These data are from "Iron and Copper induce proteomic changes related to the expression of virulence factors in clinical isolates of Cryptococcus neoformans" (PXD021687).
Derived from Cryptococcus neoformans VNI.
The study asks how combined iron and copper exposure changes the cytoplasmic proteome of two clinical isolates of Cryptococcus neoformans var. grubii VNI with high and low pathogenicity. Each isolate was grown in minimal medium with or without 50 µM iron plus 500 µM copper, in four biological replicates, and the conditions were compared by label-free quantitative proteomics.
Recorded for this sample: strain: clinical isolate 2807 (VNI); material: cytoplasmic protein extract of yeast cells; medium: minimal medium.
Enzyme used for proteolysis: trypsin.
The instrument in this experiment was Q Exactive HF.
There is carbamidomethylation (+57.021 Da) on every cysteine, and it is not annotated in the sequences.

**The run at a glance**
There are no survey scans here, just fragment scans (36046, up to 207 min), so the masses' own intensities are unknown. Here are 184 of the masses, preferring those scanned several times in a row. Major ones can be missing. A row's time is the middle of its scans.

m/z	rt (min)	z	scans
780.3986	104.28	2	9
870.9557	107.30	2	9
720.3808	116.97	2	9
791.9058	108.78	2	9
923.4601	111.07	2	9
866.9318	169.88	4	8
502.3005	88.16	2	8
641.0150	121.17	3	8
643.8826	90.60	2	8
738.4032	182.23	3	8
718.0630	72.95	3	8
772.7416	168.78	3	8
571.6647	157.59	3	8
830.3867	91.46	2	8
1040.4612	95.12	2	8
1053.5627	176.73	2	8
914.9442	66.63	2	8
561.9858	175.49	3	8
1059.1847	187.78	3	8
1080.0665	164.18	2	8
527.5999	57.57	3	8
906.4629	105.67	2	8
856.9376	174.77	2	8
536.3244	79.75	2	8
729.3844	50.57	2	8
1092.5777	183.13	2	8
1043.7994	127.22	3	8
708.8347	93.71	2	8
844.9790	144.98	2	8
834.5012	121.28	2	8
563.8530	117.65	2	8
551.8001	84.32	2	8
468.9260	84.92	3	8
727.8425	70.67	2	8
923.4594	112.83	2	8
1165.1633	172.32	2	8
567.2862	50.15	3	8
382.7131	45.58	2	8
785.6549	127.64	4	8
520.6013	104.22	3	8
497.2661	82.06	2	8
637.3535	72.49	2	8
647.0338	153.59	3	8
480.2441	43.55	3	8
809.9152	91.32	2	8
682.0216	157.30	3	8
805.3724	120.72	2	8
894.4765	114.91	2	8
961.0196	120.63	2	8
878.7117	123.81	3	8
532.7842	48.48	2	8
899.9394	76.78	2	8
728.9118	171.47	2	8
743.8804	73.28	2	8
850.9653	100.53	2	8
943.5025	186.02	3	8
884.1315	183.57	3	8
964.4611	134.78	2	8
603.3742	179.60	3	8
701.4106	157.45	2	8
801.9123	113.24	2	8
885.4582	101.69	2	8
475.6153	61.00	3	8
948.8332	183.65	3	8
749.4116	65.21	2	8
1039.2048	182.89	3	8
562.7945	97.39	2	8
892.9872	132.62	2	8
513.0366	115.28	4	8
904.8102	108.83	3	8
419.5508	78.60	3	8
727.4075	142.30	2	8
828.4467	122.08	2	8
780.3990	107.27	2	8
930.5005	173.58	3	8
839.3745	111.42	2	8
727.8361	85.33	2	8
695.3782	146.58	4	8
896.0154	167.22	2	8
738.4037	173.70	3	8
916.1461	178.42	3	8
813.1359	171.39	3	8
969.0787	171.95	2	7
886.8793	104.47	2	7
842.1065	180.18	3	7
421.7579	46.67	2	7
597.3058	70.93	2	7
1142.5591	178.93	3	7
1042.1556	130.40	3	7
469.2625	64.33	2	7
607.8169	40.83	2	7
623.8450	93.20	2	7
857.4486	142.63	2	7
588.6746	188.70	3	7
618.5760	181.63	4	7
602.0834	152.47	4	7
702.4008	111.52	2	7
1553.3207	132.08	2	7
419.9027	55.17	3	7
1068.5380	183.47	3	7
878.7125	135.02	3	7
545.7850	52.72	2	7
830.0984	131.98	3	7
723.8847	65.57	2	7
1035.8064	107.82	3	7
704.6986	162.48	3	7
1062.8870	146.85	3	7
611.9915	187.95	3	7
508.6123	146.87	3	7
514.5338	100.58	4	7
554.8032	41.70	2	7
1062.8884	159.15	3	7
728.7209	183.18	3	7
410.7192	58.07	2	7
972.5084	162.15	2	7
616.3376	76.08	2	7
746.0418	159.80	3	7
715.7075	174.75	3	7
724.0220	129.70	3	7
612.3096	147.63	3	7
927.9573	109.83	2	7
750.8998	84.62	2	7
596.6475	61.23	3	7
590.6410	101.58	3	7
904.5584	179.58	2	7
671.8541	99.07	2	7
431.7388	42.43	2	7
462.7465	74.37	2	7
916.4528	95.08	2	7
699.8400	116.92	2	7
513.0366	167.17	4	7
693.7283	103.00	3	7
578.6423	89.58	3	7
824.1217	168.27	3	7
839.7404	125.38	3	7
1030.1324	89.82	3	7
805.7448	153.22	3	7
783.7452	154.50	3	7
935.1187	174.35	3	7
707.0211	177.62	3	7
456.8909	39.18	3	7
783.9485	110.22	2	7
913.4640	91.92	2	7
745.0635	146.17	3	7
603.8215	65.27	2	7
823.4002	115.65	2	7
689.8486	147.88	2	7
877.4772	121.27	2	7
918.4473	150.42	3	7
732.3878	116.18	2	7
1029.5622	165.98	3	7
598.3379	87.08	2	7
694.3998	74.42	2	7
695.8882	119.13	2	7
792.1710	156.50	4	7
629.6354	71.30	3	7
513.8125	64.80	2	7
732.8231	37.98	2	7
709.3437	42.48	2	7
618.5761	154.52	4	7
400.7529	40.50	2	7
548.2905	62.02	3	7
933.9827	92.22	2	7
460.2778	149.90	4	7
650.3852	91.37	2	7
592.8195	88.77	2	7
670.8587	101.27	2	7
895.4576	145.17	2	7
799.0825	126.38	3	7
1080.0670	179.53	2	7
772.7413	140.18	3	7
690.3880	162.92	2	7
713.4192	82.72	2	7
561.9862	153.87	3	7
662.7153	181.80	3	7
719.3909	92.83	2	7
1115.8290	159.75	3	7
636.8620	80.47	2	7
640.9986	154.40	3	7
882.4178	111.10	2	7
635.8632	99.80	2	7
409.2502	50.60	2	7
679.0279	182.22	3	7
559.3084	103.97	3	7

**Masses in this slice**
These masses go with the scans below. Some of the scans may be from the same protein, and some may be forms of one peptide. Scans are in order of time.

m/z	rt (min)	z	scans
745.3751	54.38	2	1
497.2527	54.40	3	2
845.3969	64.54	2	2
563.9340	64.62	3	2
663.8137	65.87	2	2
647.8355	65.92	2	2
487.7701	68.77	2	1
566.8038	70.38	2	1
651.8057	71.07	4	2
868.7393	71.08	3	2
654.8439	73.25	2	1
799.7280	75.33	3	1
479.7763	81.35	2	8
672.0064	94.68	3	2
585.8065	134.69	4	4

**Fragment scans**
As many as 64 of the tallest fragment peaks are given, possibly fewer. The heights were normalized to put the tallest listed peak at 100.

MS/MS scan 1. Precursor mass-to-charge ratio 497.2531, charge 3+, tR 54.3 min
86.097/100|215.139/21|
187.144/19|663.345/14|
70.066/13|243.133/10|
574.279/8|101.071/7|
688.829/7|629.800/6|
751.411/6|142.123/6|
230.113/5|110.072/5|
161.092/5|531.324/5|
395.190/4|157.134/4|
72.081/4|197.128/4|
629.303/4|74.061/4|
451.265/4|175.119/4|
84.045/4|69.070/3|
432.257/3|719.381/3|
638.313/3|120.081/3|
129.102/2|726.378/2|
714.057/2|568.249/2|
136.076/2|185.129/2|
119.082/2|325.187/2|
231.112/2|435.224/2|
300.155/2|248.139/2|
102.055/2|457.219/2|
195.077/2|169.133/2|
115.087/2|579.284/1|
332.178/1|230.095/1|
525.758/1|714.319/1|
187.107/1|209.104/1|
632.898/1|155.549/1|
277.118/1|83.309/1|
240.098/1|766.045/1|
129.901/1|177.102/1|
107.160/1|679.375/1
What each peak is: 175.12 [y1 +R], 451.27 [y3 +YI], 663.35 [y5 +PD], 332.18 [y5^2], 574.28 [y9^2], 638.31 [y10^2 +Q], 688.83 [y11^2 +T], 215.14 [b2 +IT], 629.30 [y10-H2O^2], 629.80 [y10-NH3^2], 197.13 [b2-H2O], 325.19 [b3-H2O], 187.14 [a2], 209.10 [internal AH], 230.11 [internal TQ], 277.12 [internal FE], 70.07 [P immonium], 74.06 [T immonium], 84.05 [E-H2O immonium], 86.10 [L/I immonium], 101.07 [Q immonium], 102.06 [E immonium], 110.07 [H immonium], 120.08 [F immonium], 136.08 [Y immonium]
Ranked matches:
1) ITQFEAHPDYIR | 99%
From: Coatomer subunit beta' (CNAG_04074, J9VLV1)

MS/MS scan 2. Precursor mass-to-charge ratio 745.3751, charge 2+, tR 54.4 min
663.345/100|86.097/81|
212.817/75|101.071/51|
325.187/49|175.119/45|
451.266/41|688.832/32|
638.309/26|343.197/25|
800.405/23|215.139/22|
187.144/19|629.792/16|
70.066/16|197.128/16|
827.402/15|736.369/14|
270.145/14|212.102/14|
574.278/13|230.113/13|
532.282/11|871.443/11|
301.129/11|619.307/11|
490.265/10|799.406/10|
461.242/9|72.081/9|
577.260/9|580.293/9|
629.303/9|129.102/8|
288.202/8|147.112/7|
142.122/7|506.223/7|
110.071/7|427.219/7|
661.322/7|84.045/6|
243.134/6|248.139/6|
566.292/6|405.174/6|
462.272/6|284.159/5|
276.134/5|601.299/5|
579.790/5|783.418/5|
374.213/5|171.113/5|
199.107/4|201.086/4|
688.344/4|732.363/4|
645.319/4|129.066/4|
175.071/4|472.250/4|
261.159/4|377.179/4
Same neutral mass as scan 1, in a different charge state and at about the same time. Shared peaks include scan 1's b2, y1, y3, y5, y9^2, y10^2 and y11^2.
What each peak is: 175.12 [y1 +R], 288.20 [y2 +I], 451.27 [y3 +Y], 566.29 [y4 +D], 663.35 [y5 +P], 800.41 [y6 +H], 871.44 [y7 +A], 574.28 [y9^2 +FE], 638.31 [y10^2 +Q], 688.83 [y11^2 +T], 215.14 [b2 +IT], 343.20 [b3 +Q], 490.27 [b4 +F], 619.31 [b5 +E], 827.40 [b7 +AH], 427.22 [y7-H2O^2], 629.30 [y10-H2O^2], 629.79 [y10-NH3^2], 197.13 [b2-H2O], 325.19 [b3-H2O], 472.25 [b4-H2O], 601.30 [b5-H2O], 187.14 [a2], 462.27 [a4], 799.41 [a7], 736.37 [precursor-H2O^2], 201.09 [internal EA], 212.10 [internal TQ-H2O], 230.11 [internal TQ], 248.14 [internal QF-CO], 276.13 [internal QF], 377.18 [internal TQF], 405.17 [internal QFE], 506.22 [internal TQFE], 70.07 [P immonium], 84.05 [E-H2O immonium], 86.10 [L/I immonium], 101.07 [Q immonium], 110.07 [H immonium]
Ranked matches:
1) ITQFEAHPDYIR | 99%
From: Coatomer subunit beta' (CNAG_04074, J9VLV1)

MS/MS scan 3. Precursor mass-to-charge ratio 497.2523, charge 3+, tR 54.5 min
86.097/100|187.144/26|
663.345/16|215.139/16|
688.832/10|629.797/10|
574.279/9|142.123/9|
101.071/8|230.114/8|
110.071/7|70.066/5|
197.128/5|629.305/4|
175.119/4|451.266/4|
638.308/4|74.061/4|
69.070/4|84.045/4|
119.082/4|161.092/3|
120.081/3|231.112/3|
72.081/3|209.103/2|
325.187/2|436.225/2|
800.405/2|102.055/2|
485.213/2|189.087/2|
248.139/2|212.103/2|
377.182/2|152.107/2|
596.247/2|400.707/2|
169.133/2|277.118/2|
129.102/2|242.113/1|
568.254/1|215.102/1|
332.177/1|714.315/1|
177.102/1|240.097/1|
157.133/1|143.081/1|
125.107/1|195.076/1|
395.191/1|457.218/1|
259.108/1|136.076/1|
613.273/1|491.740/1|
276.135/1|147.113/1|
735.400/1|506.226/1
The same neutral mass as scan 2, in a different charge state and at about the same time. The peaks in common include scan 2's b2, y1, y3, y5, y6, y9^2, y10^2 and y11^2.
What each peak is: 175.12 [y1 +R], 451.27 [y3 +YI], 663.35 [y5 +PD], 332.18 [y5^2], 800.41 [y6 +H], 400.71 [y6^2], 436.23 [y7^2 +A], 574.28 [y9^2 +FE], 638.31 [y10^2 +Q], 688.83 [y11^2 +T], 215.14 [b2 +IT], 491.74 [y8-H2O^2], 629.31 [y10-H2O^2], 629.80 [y10-NH3^2], 197.13 [b2-H2O], 325.19 [b3-H2O], 187.14 [a2], 209.10 [internal AH], 212.10 [internal TQ-H2O], 230.11 [internal TQ], 248.14 [internal QF-CO], 259.11 [internal FE-H2O], 276.14 [internal QF], 277.12 [internal FE], 377.18 [internal TQF], 485.21 [internal FEAH], 506.23 [internal TQFE], 70.07 [P immonium], 74.06 [T immonium], 84.05 [E-H2O immonium], 86.10 [L/I immonium], 101.07 [Q immonium], 102.06 [E immonium], 110.07 [H immonium], 120.08 [F immonium], 136.08 [Y immonium]
Ranked matches:
1) ITQFEAHPDYIR | 99%
From: Coatomer subunit beta' (CNAG_04074, J9VLV1)

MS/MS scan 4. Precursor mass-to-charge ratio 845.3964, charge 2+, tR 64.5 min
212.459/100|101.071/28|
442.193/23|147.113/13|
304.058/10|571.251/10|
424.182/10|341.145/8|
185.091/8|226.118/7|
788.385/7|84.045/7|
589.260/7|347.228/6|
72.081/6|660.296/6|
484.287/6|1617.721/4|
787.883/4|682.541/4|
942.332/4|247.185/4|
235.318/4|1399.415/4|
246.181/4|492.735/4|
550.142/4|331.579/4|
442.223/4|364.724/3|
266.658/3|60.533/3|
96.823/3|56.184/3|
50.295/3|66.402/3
What each peak is: 147.11 [y1 +K], 246.18 [y2 +V], 347.23 [y3 +T], 484.29 [y4 +H], 787.88 [y14^2], 341.15 [b3 +DPQ], 442.19 [b4 +T], 589.26 [b5 +F], 660.30 [b6 +A], 424.18 [b4-H2O], 571.25 [b5-H2O], 185.09 [a2], 72.08 [V immonium], 84.05 [Q-NH3 immonium], 101.07 [Q immonium], 788.39 [y14^2+i]
Ranked matches:
1) DPQTFASACLDHTVK | 99%
From: Coatomer subunit beta' (CNAG_04074, J9VLV1)

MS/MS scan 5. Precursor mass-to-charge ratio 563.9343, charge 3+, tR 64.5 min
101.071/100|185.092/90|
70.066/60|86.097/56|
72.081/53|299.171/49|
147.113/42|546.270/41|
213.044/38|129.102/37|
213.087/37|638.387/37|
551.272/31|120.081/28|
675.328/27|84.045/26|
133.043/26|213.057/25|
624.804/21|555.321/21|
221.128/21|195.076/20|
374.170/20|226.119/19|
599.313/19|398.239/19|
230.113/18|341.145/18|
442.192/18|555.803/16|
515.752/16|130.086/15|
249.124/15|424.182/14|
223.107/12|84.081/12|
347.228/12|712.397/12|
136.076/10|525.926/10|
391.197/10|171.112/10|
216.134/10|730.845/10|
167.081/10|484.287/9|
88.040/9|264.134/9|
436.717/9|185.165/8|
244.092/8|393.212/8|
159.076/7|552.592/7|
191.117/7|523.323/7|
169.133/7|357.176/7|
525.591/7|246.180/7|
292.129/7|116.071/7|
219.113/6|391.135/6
The same neutral mass as scan 4, in a different charge state and at about the same time. Recurring here: that scan's b3, b4, y1, y2, y3 and y4.
What each peak is: 147.11 [y1 +K], 246.18 [y2 +V], 347.23 [y3 +T], 484.29 [y4 +H], 599.31 [y5 +D], 712.40 [y6 +L], 436.72 [y7^2 +C], 515.75 [y9^2 +SA], 551.27 [y10^2 +A], 624.80 [y11^2 +F], 675.33 [y12^2 +T], 525.59 [y14^3 +PQ], 213.09 [b2 +DP], 341.15 [b3 +Q], 442.19 [b4 +T], 129.10 [y1-H2O], 130.09 [y1-NH3], 730.85 [y13-NH3^2], 195.08 [b2-H2O], 424.18 [b4-H2O], 88.04 [a1], 185.09 [a2], 159.08 [internal AS], 191.12 [internal FA-CO], 219.11 [internal FA], 221.13 [internal TF-CO], 226.12 [internal PQ], 230.11 [internal QT], 249.12 [internal TF], 70.07 [P immonium], 72.08 [V immonium], 84.05 [Q-NH3 immonium], 84.08 [K-NH3 immonium], 86.10 [L/I immonium], 101.07 [Q immonium], 120.08 [F immonium], 133.04 [C(cam) immonium], 525.93 [y14^3+i]
Ranked matches:
1) DPQTFASACLDHTVK | 99%
From: Coatomer subunit beta' (CNAG_04074, J9VLV1)

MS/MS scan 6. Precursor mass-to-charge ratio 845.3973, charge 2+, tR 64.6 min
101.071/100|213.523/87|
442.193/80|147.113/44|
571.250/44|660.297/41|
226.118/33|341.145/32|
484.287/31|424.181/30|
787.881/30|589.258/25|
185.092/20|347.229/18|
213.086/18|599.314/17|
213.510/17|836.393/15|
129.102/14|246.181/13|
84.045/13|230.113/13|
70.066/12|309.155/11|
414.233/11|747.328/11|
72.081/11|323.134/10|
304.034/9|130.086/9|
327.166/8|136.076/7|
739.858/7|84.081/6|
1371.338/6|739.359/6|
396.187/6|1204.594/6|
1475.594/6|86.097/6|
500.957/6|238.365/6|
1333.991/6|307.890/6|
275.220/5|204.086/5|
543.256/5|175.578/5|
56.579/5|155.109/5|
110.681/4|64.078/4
The same neutral mass as scan 5, in a different charge state and at about the same time. The peaks in common include that scan's b2, b3, b4, y1, y2, y3, y4 and y5.
What each peak is: 147.11 [y1 +K], 246.18 [y2 +V], 347.23 [y3 +T], 484.29 [y4 +H], 599.31 [y5 +D], 739.36 [y13^2], 787.88 [y14^2 +P], 213.09 [b2 +DP], 341.15 [b3 +Q], 442.19 [b4 +T], 589.26 [b5 +F], 660.30 [b6 +A], 747.33 [b7 +S], 129.10 [y1-H2O], 130.09 [y1-NH3], 323.13 [b3-H2O], 424.18 [b4-H2O], 571.25 [b5-H2O], 185.09 [a2], 836.39 [precursor-H2O^2], 226.12 [internal PQ], 230.11 [internal QT], 309.16 [internal PQT-H2O], 327.17 [internal PQT], 70.07 [P immonium], 72.08 [V immonium], 84.05 [Q-NH3 immonium], 84.08 [K-NH3 immonium], 86.10 [L/I immonium], 101.07 [Q immonium], 739.86 [y13^2+i]
Ranked matches:
1) DPQTFASACLDHTVK | 99%
From: Coatomer subunit beta' (CNAG_04074, J9VLV1)

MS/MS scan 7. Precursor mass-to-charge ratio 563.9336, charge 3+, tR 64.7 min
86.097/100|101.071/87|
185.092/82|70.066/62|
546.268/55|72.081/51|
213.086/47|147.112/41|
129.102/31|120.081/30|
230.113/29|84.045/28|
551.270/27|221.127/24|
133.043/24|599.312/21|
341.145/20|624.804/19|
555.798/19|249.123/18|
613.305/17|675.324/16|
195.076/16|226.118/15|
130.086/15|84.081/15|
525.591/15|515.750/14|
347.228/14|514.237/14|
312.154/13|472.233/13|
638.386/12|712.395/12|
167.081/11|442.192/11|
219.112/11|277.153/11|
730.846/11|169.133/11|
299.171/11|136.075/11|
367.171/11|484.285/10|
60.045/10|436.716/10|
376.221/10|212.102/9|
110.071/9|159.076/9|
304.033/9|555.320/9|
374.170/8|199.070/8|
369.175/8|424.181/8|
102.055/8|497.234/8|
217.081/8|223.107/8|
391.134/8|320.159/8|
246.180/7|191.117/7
The same neutral mass as scan 4, in a different charge state and at about the same time. Shared peaks include scan 4's b3, b4, y1, y2, y3 and y4.
What each peak is: 147.11 [y1 +K], 246.18 [y2 +V], 347.23 [y3 +T], 484.29 [y4 +H], 599.31 [y5 +D], 712.40 [y6 +L], 436.72 [y7^2 +C], 472.23 [y8^2 +A], 515.75 [y9^2 +S], 551.27 [y10^2 +A], 624.80 [y11^2 +F], 675.32 [y12^2 +T], 525.59 [y14^3 +PQ], 213.09 [b2 +DP], 341.15 [b3 +Q], 442.19 [b4 +T], 129.10 [y1-H2O], 130.09 [y1-NH3], 730.85 [y13-NH3^2], 195.08 [b2-H2O], 424.18 [b4-H2O], 185.09 [a2], 159.08 [internal AS], 191.12 [internal FA-CO], 212.10 [internal QT-H2O], 219.11 [internal FA], 221.13 [internal TF-CO], 226.12 [internal PQ], 230.11 [internal QT], 249.12 [internal TF], 320.16 [internal TFA], 60.05 [S immonium], 70.07 [P immonium], 72.08 [V immonium], 84.05 [Q-NH3 immonium], 84.08 [K-NH3 immonium], 86.10 [L/I immonium], 101.07 [Q immonium], 110.07 [H immonium], 120.08 [F immonium], 133.04 [C(cam) immonium]
Ranked matches:
1) DPQTFASACLDHTVK | 99%
From: Coatomer subunit beta' (CNAG_04074, J9VLV1)

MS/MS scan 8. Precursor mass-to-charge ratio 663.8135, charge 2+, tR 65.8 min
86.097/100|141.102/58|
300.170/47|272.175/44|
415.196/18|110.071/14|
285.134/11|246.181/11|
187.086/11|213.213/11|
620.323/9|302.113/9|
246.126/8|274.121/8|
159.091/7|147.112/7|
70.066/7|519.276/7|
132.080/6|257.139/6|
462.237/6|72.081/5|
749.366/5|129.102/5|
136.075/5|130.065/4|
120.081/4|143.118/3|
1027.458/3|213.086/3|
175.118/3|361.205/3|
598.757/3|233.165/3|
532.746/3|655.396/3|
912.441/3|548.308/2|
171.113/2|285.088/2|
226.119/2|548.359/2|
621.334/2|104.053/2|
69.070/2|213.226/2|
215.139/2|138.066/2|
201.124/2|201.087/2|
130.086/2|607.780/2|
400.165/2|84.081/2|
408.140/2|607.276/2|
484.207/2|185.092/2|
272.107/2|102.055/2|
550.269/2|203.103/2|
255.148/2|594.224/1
What each peak is: 147.11 [y1 +K], 246.18 [y2 +V], 361.21 [y3 +D], 519.28 [y5 +GT], 620.32 [y6 +T], 749.37 [y7 +E], 1027.46 [y9 +DY], 607.28 [y10^2 +W], 300.17 [b2 +IW], 415.20 [b3 +D], 129.10 [y1-H2O], 130.09 [y1-NH3], 598.76 [y10-NH3^2], 272.18 [a2], 302.11 [internal WD], 408.14 [internal DYE], 72.08 [V immonium], 84.08 [K-NH3 immonium], 86.10 [L/I immonium], 102.06 [E immonium], 136.08 [Y immonium], 159.09 [W immonium], 607.78 [y10^2+i]
Ranked matches:
1) IWDYETGTDVK | 99%
From: Coatomer subunit beta' (CNAG_04074, J9VLV1)

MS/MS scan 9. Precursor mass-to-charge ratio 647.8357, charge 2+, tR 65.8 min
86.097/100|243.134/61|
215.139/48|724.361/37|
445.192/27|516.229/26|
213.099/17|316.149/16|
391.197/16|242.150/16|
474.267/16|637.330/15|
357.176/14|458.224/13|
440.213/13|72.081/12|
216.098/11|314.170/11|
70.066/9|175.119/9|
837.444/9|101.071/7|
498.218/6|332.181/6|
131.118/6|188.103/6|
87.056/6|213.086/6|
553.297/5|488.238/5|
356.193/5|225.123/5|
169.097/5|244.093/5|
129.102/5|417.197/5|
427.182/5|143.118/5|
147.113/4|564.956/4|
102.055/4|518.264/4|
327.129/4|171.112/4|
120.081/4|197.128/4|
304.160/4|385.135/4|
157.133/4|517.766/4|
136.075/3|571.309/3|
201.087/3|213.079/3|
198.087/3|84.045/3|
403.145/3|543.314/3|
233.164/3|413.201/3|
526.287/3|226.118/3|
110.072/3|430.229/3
What each peak is: 175.12 [y1 +R], 304.16 [y2 +E], 474.27 [y4 +GL], 637.33 [y5 +Y], 724.36 [y6 +S], 837.44 [y7 +L], 243.13 [b2 +LE], 357.18 [b3 +N], 458.22 [b4 +T], 571.31 [b5 +L], 517.77 [y9-H2O^2], 518.26 [y9-NH3^2], 225.12 [b2-H2O], 440.21 [b4-H2O], 553.30 [b5-H2O], 215.14 [a2], 430.23 [a4], 543.31 [a5], 143.12 [internal GL-CO], 171.11 [internal GL], 188.10 [internal NT-CO], 198.09 [internal NT-H2O], 216.10 [internal NT], 244.09 [internal EN], 84.05 [E-H2O immonium], 86.10 [L/I immonium], 87.06 [N immonium], 102.06 [E immonium], 136.08 [Y immonium]
Ranked matches:
1) LENTLSYGLER | 99%
From: Coatomer subunit beta' (CNAG_04074, J9VLV1)

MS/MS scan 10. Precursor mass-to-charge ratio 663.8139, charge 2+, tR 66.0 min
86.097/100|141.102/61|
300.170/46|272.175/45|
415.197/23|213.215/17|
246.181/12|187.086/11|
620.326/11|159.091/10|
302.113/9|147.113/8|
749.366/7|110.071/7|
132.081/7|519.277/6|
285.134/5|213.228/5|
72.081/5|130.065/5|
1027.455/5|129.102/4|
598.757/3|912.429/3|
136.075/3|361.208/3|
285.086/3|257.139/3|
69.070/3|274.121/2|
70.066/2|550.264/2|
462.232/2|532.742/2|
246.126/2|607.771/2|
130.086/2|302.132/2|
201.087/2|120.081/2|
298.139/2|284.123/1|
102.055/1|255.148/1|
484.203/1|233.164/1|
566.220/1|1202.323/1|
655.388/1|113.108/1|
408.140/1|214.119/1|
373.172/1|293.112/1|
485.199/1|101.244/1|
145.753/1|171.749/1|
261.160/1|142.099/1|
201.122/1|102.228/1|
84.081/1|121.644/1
The same precursor as scan 8 and at about the same time. The peaks in common include that scan's b3, y1, y2, y3, y5, y6, y7 and y9.
What each peak is: 147.11 [y1 +K], 246.18 [y2 +V], 361.21 [y3 +D], 519.28 [y5 +GT], 620.33 [y6 +T], 749.37 [y7 +E], 912.43 [y8 +Y], 1027.46 [y9 +D], 300.17 [b2 +IW], 415.20 [b3 +D], 129.10 [y1-H2O], 130.09 [y1-NH3], 598.76 [y10-NH3^2], 272.18 [a2], 293.11 [internal YE], 302.11 [internal WD], 373.17 [internal GTDV], 408.14 [internal DYE], 72.08 [V immonium], 84.08 [K-NH3 immonium], 86.10 [L/I immonium], 102.06 [E immonium], 136.08 [Y immonium], 159.09 [W immonium]
Ranked matches:
1) IWDYETGTDVK | 99%
From: Coatomer subunit beta' (CNAG_04074, J9VLV1)

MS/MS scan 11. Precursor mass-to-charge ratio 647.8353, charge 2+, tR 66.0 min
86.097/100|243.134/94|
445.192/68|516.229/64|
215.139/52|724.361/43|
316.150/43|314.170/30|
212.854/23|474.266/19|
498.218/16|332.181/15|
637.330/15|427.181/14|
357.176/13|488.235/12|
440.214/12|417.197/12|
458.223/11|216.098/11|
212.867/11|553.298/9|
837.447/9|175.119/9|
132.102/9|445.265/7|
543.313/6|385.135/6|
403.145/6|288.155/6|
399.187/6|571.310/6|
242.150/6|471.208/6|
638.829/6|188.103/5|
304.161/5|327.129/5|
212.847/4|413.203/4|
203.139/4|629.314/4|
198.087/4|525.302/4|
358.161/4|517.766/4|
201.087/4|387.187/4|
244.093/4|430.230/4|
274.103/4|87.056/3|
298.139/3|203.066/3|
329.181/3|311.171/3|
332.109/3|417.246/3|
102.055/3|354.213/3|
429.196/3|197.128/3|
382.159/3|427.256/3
The same precursor as scan 9 and at about the same time. Shared peaks include that scan's b4, b5, y1, y2, y4, y5, y6 and y7.
What each peak is: 175.12 [y1 +R], 304.16 [y2 +E], 417.25 [y3 +L], 474.27 [y4 +G], 637.33 [y5 +Y], 724.36 [y6 +S], 837.45 [y7 +L], 243.13 [b2 +LE], 357.18 [b3 +N], 458.22 [b4 +T], 571.31 [b5 +L], 517.77 [y9-H2O^2], 440.21 [b4-H2O], 553.30 [b5-H2O], 215.14 [a2], 329.18 [a3], 430.23 [a4], 543.31 [a5], 638.83 [precursor-H2O^2], 188.10 [internal NT-CO], 198.09 [internal NT-H2O], 216.10 [internal NT], 244.09 [internal EN], 86.10 [L/I immonium], 87.06 [N immonium], 102.06 [E immonium]
Ranked matches:
1) LENTLSYGLER | 99%
From: Coatomer subunit beta' (CNAG_04074, J9VLV1)

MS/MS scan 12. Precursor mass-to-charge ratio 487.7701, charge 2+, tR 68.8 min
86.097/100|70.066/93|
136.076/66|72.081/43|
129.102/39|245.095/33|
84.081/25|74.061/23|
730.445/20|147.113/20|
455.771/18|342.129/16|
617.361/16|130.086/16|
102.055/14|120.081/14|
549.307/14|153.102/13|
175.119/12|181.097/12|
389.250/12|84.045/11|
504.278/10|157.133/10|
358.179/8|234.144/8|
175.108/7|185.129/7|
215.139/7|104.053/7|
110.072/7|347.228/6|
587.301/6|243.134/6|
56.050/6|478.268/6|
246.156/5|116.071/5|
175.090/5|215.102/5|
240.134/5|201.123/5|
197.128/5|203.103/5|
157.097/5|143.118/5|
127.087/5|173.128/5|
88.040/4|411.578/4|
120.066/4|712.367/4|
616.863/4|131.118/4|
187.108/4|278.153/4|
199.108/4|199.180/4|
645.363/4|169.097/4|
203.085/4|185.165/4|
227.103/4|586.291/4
What each peak is: 175.12 [y1 +R], 389.25 [y3 +IT], 504.28 [y4 +D], 617.36 [y5 +L], 730.45 [y6 +L], 245.10 [b2 +PM[Oxidation]], 358.18 [b3 +L], 586.29 [b5 +LD], 181.10 [b2-CH4SO], 455.77 [precursor-CH4SO^2], 70.07 [P immonium], 74.06 [T immonium], 86.10 [L/I immonium], 88.04 [D immonium], 104.05 [M immonium]
Ranked matches:
1) PM[Oxidation]LLDITR | 99%
From: Coatomer subunit beta' (CNAG_04074, J9VLV1)

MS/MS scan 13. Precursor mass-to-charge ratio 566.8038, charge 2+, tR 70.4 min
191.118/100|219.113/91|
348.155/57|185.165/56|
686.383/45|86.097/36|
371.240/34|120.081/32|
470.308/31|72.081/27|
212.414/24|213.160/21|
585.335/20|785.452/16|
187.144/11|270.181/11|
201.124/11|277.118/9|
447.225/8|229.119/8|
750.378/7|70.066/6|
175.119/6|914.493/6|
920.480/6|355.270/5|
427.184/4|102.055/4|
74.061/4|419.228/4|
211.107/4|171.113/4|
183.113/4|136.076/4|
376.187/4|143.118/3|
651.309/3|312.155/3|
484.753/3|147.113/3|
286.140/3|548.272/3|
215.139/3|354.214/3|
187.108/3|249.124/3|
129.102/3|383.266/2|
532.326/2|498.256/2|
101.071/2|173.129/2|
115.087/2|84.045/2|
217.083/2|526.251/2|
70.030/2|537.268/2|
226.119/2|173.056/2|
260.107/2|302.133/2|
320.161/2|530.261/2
What each peak is: 175.12 [y1 +R], 371.24 [y3 +PV], 470.31 [y4 +V], 585.34 [y5 +D], 686.38 [y6 +T], 785.45 [y7 +V], 914.49 [y8 +E], 219.11 [b2 +AF], 348.16 [b3 +E], 447.23 [b4 +V], 548.27 [b5 +T], 354.21 [y3-NH3], 530.26 [b5-H2O], 191.12 [a2], 320.16 [a3], 419.23 [a4], 173.13 [internal VT-CO], 183.11 [internal VT-H2O], 201.12 [internal VT], 211.11 [internal EV-H2O], 217.08 [internal TD], 229.12 [internal EV], 249.12 [internal FE-CO], 277.12 [internal FE], 312.16 [internal DVP], 376.19 [internal FEV], 70.07 [P immonium], 72.08 [V immonium], 74.06 [T immonium], 84.05 [E-H2O immonium], 102.06 [E immonium], 120.08 [F immonium]
Ranked matches:
1) AFEVTDVPVR | 99%
From: Coatomer subunit beta' (CNAG_04074, J9VLV1)

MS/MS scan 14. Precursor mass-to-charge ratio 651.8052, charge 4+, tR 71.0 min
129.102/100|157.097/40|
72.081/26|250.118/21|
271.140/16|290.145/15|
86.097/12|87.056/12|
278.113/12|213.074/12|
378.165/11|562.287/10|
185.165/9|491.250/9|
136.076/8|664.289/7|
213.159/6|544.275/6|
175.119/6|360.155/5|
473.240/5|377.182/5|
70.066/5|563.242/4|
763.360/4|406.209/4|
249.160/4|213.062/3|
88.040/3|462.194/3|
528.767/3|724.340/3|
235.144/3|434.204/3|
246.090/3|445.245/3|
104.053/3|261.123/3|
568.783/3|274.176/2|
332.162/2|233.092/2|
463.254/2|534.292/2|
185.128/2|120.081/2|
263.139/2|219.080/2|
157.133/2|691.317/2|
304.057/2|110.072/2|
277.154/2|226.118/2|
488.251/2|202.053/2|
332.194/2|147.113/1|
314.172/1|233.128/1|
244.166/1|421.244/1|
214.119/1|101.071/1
What each peak is: 175.12 [y1 +R], 290.15 [y2 +D], 462.19 [y4 +GD], 563.24 [y5 +T], 664.29 [y6 +T], 763.36 [y7 +V], 568.78 [y10^2 +PYI], 691.32 [y18^3], 724.34 [y19^3 +V], 157.10 [b2 +GV], 271.14 [b3 +N], 434.20 [b4 +Y], 129.10 [a2], 406.21 [a4], 185.17 [internal IV-CO], 213.16 [internal IV], 214.12 [internal VN], 233.13 [internal PY-CO], 235.14 [internal YV-CO], 249.16 [internal YI-CO], 250.12 [internal NY-CO], 261.12 [internal PY], 263.14 [internal YV], 277.15 [internal YI], 278.11 [internal NY], 377.18 [internal VNY], 378.17 [internal YVD], 70.07 [P immonium], 72.08 [V immonium], 86.10 [L/I immonium], 87.06 [N immonium], 88.04 [D immonium], 110.07 [H immonium], 136.08 [Y immonium]
Ranked matches:
1) GVNYVDYYHGGDKPYIVTTGDDR | 99%
From: Coatomer subunit beta' (CNAG_04074, J9VLV1)

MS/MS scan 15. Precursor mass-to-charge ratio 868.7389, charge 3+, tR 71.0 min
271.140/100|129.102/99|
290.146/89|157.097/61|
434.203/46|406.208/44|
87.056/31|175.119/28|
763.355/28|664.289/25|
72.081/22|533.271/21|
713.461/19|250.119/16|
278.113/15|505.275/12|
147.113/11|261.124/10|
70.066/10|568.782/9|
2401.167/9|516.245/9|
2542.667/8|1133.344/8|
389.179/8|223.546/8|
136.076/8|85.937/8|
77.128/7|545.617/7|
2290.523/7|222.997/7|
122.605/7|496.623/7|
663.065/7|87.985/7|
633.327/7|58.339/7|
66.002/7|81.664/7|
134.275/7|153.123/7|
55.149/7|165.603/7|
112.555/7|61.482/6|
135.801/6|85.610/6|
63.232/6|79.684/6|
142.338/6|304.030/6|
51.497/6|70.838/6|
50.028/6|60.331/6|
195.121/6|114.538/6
Same neutral mass as scan 14, in a different charge state and at about the same time. Shared peaks include scan 14's b2, b3, b4, y1, y2, y6, y7 and y10^2.
What each peak is: 175.12 [y1 +R], 290.15 [y2 +D], 664.29 [y6], 763.36 [y7 +V], 568.78 [y10^2 +PYI], 157.10 [b2 +GV], 271.14 [b3 +N], 434.20 [b4 +Y], 533.27 [b5 +V], 516.25 [b5-NH3], 129.10 [a2], 406.21 [a4], 505.28 [a5], 250.12 [internal NY-CO], 261.12 [internal PY], 278.11 [internal NY], 70.07 [P immonium], 72.08 [V immonium], 87.06 [N immonium], 136.08 [Y immonium]
Ranked matches:
1) GVNYVDYYHGGDKPYIVTTGDDR | 90%
From: Coatomer subunit beta' (CNAG_04074, J9VLV1)

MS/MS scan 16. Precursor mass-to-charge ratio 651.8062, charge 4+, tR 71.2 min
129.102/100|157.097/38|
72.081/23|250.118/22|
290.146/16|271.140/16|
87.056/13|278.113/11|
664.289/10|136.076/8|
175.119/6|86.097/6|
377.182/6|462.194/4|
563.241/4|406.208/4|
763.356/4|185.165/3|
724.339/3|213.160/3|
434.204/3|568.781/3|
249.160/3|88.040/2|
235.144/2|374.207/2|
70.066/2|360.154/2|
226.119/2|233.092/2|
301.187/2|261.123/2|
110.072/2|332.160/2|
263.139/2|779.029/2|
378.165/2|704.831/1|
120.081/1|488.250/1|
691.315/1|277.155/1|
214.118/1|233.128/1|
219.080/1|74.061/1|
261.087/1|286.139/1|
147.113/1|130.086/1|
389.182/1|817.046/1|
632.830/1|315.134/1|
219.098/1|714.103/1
Same neutral mass as scan 15, in a different charge state and at about the same time. Shared peaks include that scan's b2, b3, b4, y1, y2, y6, y7 and y10^2.
What each peak is: 175.12 [y1 +R], 290.15 [y2 +D], 462.19 [y4 +GD], 563.24 [y5 +T], 664.29 [y6 +T], 763.36 [y7 +V], 568.78 [y10^2 +PYI], 632.83 [y11^2 +K], 691.32 [y18^3], 724.34 [y19^3 +V], 157.10 [b2 +GV], 271.14 [b3 +N], 434.20 [b4 +Y], 129.10 [a2], 406.21 [a4], 185.17 [internal IV-CO], 213.16 [internal IV], 214.12 [internal VN], 233.13 [internal PY-CO], 235.14 [internal YV-CO], 249.16 [internal YI-CO], 250.12 [internal NY-CO], 261.12 [internal PY], 263.14 [internal YV], 277.16 [internal YI], 278.11 [internal NY], 374.21 [internal PYI], 377.18 [internal VNY], 378.17 [internal YVD], 70.07 [P immonium], 72.08 [V immonium], 74.06 [T immonium], 86.10 [L/I immonium], 87.06 [N immonium], 88.04 [D immonium], 110.07 [H immonium], 136.08 [Y immonium]
Ranked matches:
1) GVNYVDYYHGGDKPYIVTTGDDR | 99%
From: Coatomer subunit beta' (CNAG_04074, J9VLV1)

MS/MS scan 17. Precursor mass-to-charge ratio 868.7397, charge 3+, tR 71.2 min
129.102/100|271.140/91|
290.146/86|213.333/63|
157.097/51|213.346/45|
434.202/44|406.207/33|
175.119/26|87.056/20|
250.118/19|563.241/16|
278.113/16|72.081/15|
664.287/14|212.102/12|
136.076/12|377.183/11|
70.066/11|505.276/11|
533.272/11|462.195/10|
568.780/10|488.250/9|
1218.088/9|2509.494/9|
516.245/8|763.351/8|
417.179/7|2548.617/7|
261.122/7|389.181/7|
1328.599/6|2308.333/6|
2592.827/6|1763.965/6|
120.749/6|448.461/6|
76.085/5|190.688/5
Same neutral mass as scan 16, in a different charge state and at about the same time. The peaks in common include scan 16's b4, y1, y2, y4, y5, y6, y7 and y10^2.
What each peak is: 175.12 [y1 +R], 290.15 [y2 +D], 462.20 [y4 +GD], 563.24 [y5 +T], 664.29 [y6 +T], 763.35 [y7 +V], 568.78 [y10^2 +PYI], 157.10 [b2 +GV], 271.14 [b3 +N], 434.20 [b4 +Y], 533.27 [b5 +V], 417.18 [b4-NH3], 516.25 [b5-NH3], 129.10 [a2], 406.21 [a4], 505.28 [a5], 250.12 [internal NY-CO], 261.12 [internal PY], 278.11 [internal NY], 377.18 [internal VNY], 70.07 [P immonium], 72.08 [V immonium], 87.06 [N immonium], 136.08 [Y immonium]
Ranked matches:
1) GVNYVDYYHGGDKPYIVTTGDDR | 99%
From: Coatomer subunit beta' (CNAG_04074, J9VLV1)

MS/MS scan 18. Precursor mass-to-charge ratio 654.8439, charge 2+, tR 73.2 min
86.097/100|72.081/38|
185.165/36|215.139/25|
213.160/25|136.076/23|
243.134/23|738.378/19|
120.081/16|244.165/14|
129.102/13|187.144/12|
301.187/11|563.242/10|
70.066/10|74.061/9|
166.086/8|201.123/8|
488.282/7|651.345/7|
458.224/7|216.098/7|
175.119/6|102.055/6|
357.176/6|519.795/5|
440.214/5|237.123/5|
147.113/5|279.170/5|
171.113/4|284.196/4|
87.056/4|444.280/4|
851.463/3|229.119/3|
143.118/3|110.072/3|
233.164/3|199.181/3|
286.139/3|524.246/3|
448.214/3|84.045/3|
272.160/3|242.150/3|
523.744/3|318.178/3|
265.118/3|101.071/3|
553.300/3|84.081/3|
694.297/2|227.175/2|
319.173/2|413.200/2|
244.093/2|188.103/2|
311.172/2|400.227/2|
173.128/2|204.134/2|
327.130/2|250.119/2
Relative to scan 9, this peptide measures about 14.02 Da heavier. The peaks in common include that scan's b2, b3, b4 and y1. Moved by the same mass: scan 9's y2 to 318.18, y4 to 488.28, y5 to 651.35, y6 to 738.38, y7 to 851.46.
What each peak is: 175.12 [y1 +R], 318.18 [y2 +E[Methyl]], 488.28 [y4 +GL], 651.35 [y5 +Y], 738.38 [y6 +S], 851.46 [y7 +L], 243.13 [b2 +LE], 357.18 [b3 +N], 458.22 [b4 +T], 440.21 [b4-H2O], 553.30 [b5-H2O], 215.14 [a2], 143.12 [internal GL-CO], 171.11 [internal GL], 173.13 [internal LS-CO], 188.10 [internal NT-CO], 201.12 [internal LS], 216.10 [internal NT], 244.09 [internal EN], 74.06 [T immonium], 84.05 [E-H2O immonium], 86.10 [L/I immonium], 87.06 [N immonium], 102.06 [E immonium], 136.08 [Y immonium]
Ranked matches:
1) LENTLSYGLE[Methyl]R | 90%
From: Coatomer subunit beta' (CNAG_04074, J9VLV1)

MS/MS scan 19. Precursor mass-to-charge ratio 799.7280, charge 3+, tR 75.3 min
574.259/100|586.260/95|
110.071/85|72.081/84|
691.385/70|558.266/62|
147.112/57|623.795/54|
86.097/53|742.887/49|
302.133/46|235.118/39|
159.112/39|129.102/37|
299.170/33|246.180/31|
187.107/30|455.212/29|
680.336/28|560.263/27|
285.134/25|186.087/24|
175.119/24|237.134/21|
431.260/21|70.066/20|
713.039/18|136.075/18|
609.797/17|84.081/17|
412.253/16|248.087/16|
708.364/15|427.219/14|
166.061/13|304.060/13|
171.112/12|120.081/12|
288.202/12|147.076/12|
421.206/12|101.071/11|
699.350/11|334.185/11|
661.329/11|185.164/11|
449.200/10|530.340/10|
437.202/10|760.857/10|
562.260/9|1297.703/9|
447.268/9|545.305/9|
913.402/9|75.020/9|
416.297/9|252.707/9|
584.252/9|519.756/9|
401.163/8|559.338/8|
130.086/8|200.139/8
What each peak is: 147.11 [y1 +K], 246.18 [y2 +V], 431.26 [y4 +GQ], 545.31 [y5 +N], 708.36 [y6 +Y], 519.76 [y9^2 +CGL], 742.89 [y13^2], 699.35 [y18^3], 187.11 [b2 +SV], 302.13 [b3 +D], 449.20 [b4 +F], 586.26 [b5 +H], 913.40 [b8 +PTE], 574.26 [b10^2 +PH], 623.80 [b11^2 +V], 680.34 [b12^2 +I], 129.10 [y1-H2O], 130.09 [y1-NH3], 159.11 [a2], 421.21 [a4], 558.27 [a5], 171.11 [internal GL], 186.09 [internal GQ], 235.12 [internal HP], 237.13 [internal HV], 285.13 [internal FH], 334.19 [internal PHV], 447.27 [internal PHVI], 562.26 [internal PTEPH], 661.33 [internal PTEPHV], 70.07 [P immonium], 72.08 [V immonium], 84.08 [K-NH3 immonium], 86.10 [L/I immonium], 101.07 [Q immonium], 110.07 [H immonium], 120.08 [F immonium], 136.08 [Y immonium]
Ranked matches:
1) SVDFHPTEPHVICGLYNGQVK | 99%
From: Coatomer subunit beta' (CNAG_04074, J9VLV1)

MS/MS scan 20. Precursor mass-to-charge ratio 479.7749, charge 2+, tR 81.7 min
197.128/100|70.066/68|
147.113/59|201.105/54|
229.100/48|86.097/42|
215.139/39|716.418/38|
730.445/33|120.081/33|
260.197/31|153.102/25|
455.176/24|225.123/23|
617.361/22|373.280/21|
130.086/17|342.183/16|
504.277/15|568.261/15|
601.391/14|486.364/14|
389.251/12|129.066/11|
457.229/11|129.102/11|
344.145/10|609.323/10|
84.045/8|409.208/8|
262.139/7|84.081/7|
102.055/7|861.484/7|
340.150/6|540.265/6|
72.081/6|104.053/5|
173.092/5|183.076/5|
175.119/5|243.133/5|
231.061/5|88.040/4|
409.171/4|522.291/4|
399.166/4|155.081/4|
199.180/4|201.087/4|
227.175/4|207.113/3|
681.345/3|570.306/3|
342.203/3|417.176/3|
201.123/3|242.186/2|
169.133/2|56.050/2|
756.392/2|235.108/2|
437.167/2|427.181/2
Against scan 12, this peptide measures about 15.99 Da lighter. Recurring here: scan 12's y1, y3, y4, y5 and y6. Shifted by that mass: scan 12's b2 to 229.10, b3 to 342.18.
What each peak is: 175.12 [y1 +R], 389.25 [y3 +IT], 504.28 [y4 +D], 617.36 [y5 +L], 730.45 [y6 +L], 861.48 [y7 +M], 229.10 [b2 +PM], 342.18 [b3 +L], 201.11 [a2], 342.20 [internal LLD], 70.07 [P immonium], 86.10 [L/I immonium], 88.04 [D immonium], 104.05 [M immonium]
Ranked matches:
1) PMLLDITR | 95%
From: Coatomer subunit beta' (CNAG_04074, J9VLV1)
Likely interfering peptide: EIDDLLIK (2+, m/z 479.78): 147.11 [y1], 243.13 [b2], 260.20 [y2], 373.28 [y3], 486.36 [y4], 601.39 [y5], 716.42 [y6]

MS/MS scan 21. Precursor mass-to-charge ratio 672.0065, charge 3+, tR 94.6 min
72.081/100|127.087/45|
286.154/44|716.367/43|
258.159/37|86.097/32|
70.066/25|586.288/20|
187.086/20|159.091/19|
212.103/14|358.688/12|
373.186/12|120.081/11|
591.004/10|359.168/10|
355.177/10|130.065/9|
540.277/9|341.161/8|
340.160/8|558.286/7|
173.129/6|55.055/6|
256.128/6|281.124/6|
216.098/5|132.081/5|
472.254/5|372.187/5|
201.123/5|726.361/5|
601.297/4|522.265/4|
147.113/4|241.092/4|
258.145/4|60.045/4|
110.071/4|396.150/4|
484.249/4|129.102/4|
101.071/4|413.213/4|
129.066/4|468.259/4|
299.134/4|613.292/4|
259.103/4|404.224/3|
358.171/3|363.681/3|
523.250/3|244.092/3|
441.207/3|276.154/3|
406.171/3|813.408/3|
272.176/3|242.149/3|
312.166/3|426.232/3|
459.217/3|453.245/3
What each peak is: 147.11 [y1 +K], 276.15 [y2 +E], 413.21 [y3 +H], 484.25 [y4 +A], 613.29 [y5 +E], 813.41 [y7 +SL], 586.29 [y10^2 +PNF], 286.15 [b2 +VW], 373.19 [b3 +S], 129.10 [y1-H2O], 258.15 [y2-H2O], 355.18 [b3-H2O], 468.26 [b4-H2O], 726.36 [b7-H2O], 258.16 [a2], 173.13 [internal SL-CO], 201.12 [internal SL], 212.10 [internal PN], 241.09 [internal GNS-H2O], 259.10 [internal GNS], 358.17 [internal GNSV], 359.17 [internal PNF], 372.19 [internal SLGN], 60.05 [S immonium], 70.07 [P immonium], 72.08 [V immonium], 86.10 [L/I immonium], 110.07 [H immonium], 120.08 [F immonium], 159.09 [W immonium]
Ranked matches:
1) VWSLGNSVPNFSLEAHEK | 99%
From: Coatomer subunit beta' (CNAG_04074, J9VLV1)

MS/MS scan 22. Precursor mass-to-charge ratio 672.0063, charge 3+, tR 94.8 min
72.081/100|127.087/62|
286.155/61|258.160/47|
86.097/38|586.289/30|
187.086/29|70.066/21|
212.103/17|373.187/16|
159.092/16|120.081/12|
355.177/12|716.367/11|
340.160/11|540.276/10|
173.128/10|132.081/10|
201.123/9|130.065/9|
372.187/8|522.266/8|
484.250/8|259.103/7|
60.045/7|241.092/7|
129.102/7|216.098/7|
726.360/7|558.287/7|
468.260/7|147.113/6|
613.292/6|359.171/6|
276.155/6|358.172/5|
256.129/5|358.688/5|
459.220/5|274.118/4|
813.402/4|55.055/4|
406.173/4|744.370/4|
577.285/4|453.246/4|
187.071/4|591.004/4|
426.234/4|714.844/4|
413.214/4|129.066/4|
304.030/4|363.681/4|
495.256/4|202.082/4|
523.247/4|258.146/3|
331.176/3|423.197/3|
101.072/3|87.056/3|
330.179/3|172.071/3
The same precursor as scan 21 and at about the same time. Recurring here: that scan's b3, y1, y2, y3, y4, y5, y7 and y10^2.
What each peak is: 147.11 [y1 +K], 276.16 [y2 +E], 413.21 [y3 +H], 484.25 [y4 +A], 613.29 [y5 +E], 813.40 [y7 +SL], 586.29 [y10^2 +PNF], 286.16 [b2 +VW], 373.19 [b3 +S], 744.37 [b7], 129.10 [y1-H2O], 258.15 [y2-H2O], 577.29 [y10-H2O^2], 355.18 [b3-H2O], 468.26 [b4-H2O], 726.36 [b7-H2O], 258.16 [a2], 716.37 [a7], 172.07 [internal GN], 173.13 [internal SL-CO], 201.12 [internal SL], 202.08 [internal NS], 212.10 [internal PN], 241.09 [internal GNS-H2O], 259.10 [internal GNS], 274.12 [internal WS], 358.17 [internal GNSV], 359.17 [internal PNF], 372.19 [internal SLGN], 60.05 [S immonium], 70.07 [P immonium], 72.08 [V immonium], 86.10 [L/I immonium], 87.06 [N immonium], 120.08 [F immonium], 159.09 [W immonium]
Ranked matches:
1) VWSLGNSVPNFSLEAHEK | 99%
From: Coatomer subunit beta' (CNAG_04074, J9VLV1)

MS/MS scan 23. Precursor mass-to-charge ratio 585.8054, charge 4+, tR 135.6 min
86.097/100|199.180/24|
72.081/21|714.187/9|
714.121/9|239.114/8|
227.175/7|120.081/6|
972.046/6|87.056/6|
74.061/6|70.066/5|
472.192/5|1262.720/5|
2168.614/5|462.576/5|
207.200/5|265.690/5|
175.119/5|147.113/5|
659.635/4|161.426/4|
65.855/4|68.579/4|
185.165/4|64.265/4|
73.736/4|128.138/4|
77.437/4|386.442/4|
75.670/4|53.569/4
What each peak is: nothing assigned
Ranked matches: unidentified

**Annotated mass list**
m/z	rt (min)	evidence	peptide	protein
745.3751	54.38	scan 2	ITQFEAHPDYIR	Coatomer subunit beta' (J9VLV1)
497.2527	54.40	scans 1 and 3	ITQFEAHPDYIR	Coatomer subunit beta' (J9VLV1)
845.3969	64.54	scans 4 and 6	DPQTFASACLDHTVK	Coatomer subunit beta' (J9VLV1)
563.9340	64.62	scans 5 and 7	DPQTFASACLDHTVK	Coatomer subunit beta' (J9VLV1)
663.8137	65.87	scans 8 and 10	IWDYETGTDVK	Coatomer subunit beta' (J9VLV1)
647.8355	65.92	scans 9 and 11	LENTLSYGLER	Coatomer subunit beta' (J9VLV1)
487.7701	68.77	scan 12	PM[Oxidation]LLDITR	Coatomer subunit beta' (J9VLV1)
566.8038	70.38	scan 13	AFEVTDVPVR	Coatomer subunit beta' (J9VLV1)
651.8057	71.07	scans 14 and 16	GVNYVDYYHGGDKPYIVTTGDDR	Coatomer subunit beta' (J9VLV1)
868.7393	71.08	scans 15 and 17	GVNYVDYYHGGDKPYIVTTGDDR	Coatomer subunit beta' (J9VLV1)
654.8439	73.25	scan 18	LENTLSYGLE[Methyl]R	Coatomer subunit beta' (J9VLV1)
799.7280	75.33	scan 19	SVDFHPTEPHVICGLYNGQVK	Coatomer subunit beta' (J9VLV1)
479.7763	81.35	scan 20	PMLLDITR	Coatomer subunit beta' (J9VLV1)
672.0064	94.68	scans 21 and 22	VWSLGNSVPNFSLEAHEK	Coatomer subunit beta' (J9VLV1)
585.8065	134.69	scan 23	unknown	-

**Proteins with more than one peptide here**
- Scans 1, 2, 3, 4, 5, 6, 7, 8, 9, 10, 11, 12, 13, 14, 15, 16, 17, 18, 19, 20, 21 and 22: 9 peptides of Coatomer subunit beta' (CNAG_04074, J9VLV1). These scans cover residues 2-9, 20-61, 92-103, 154-209 and 263-273 of its 829 residues.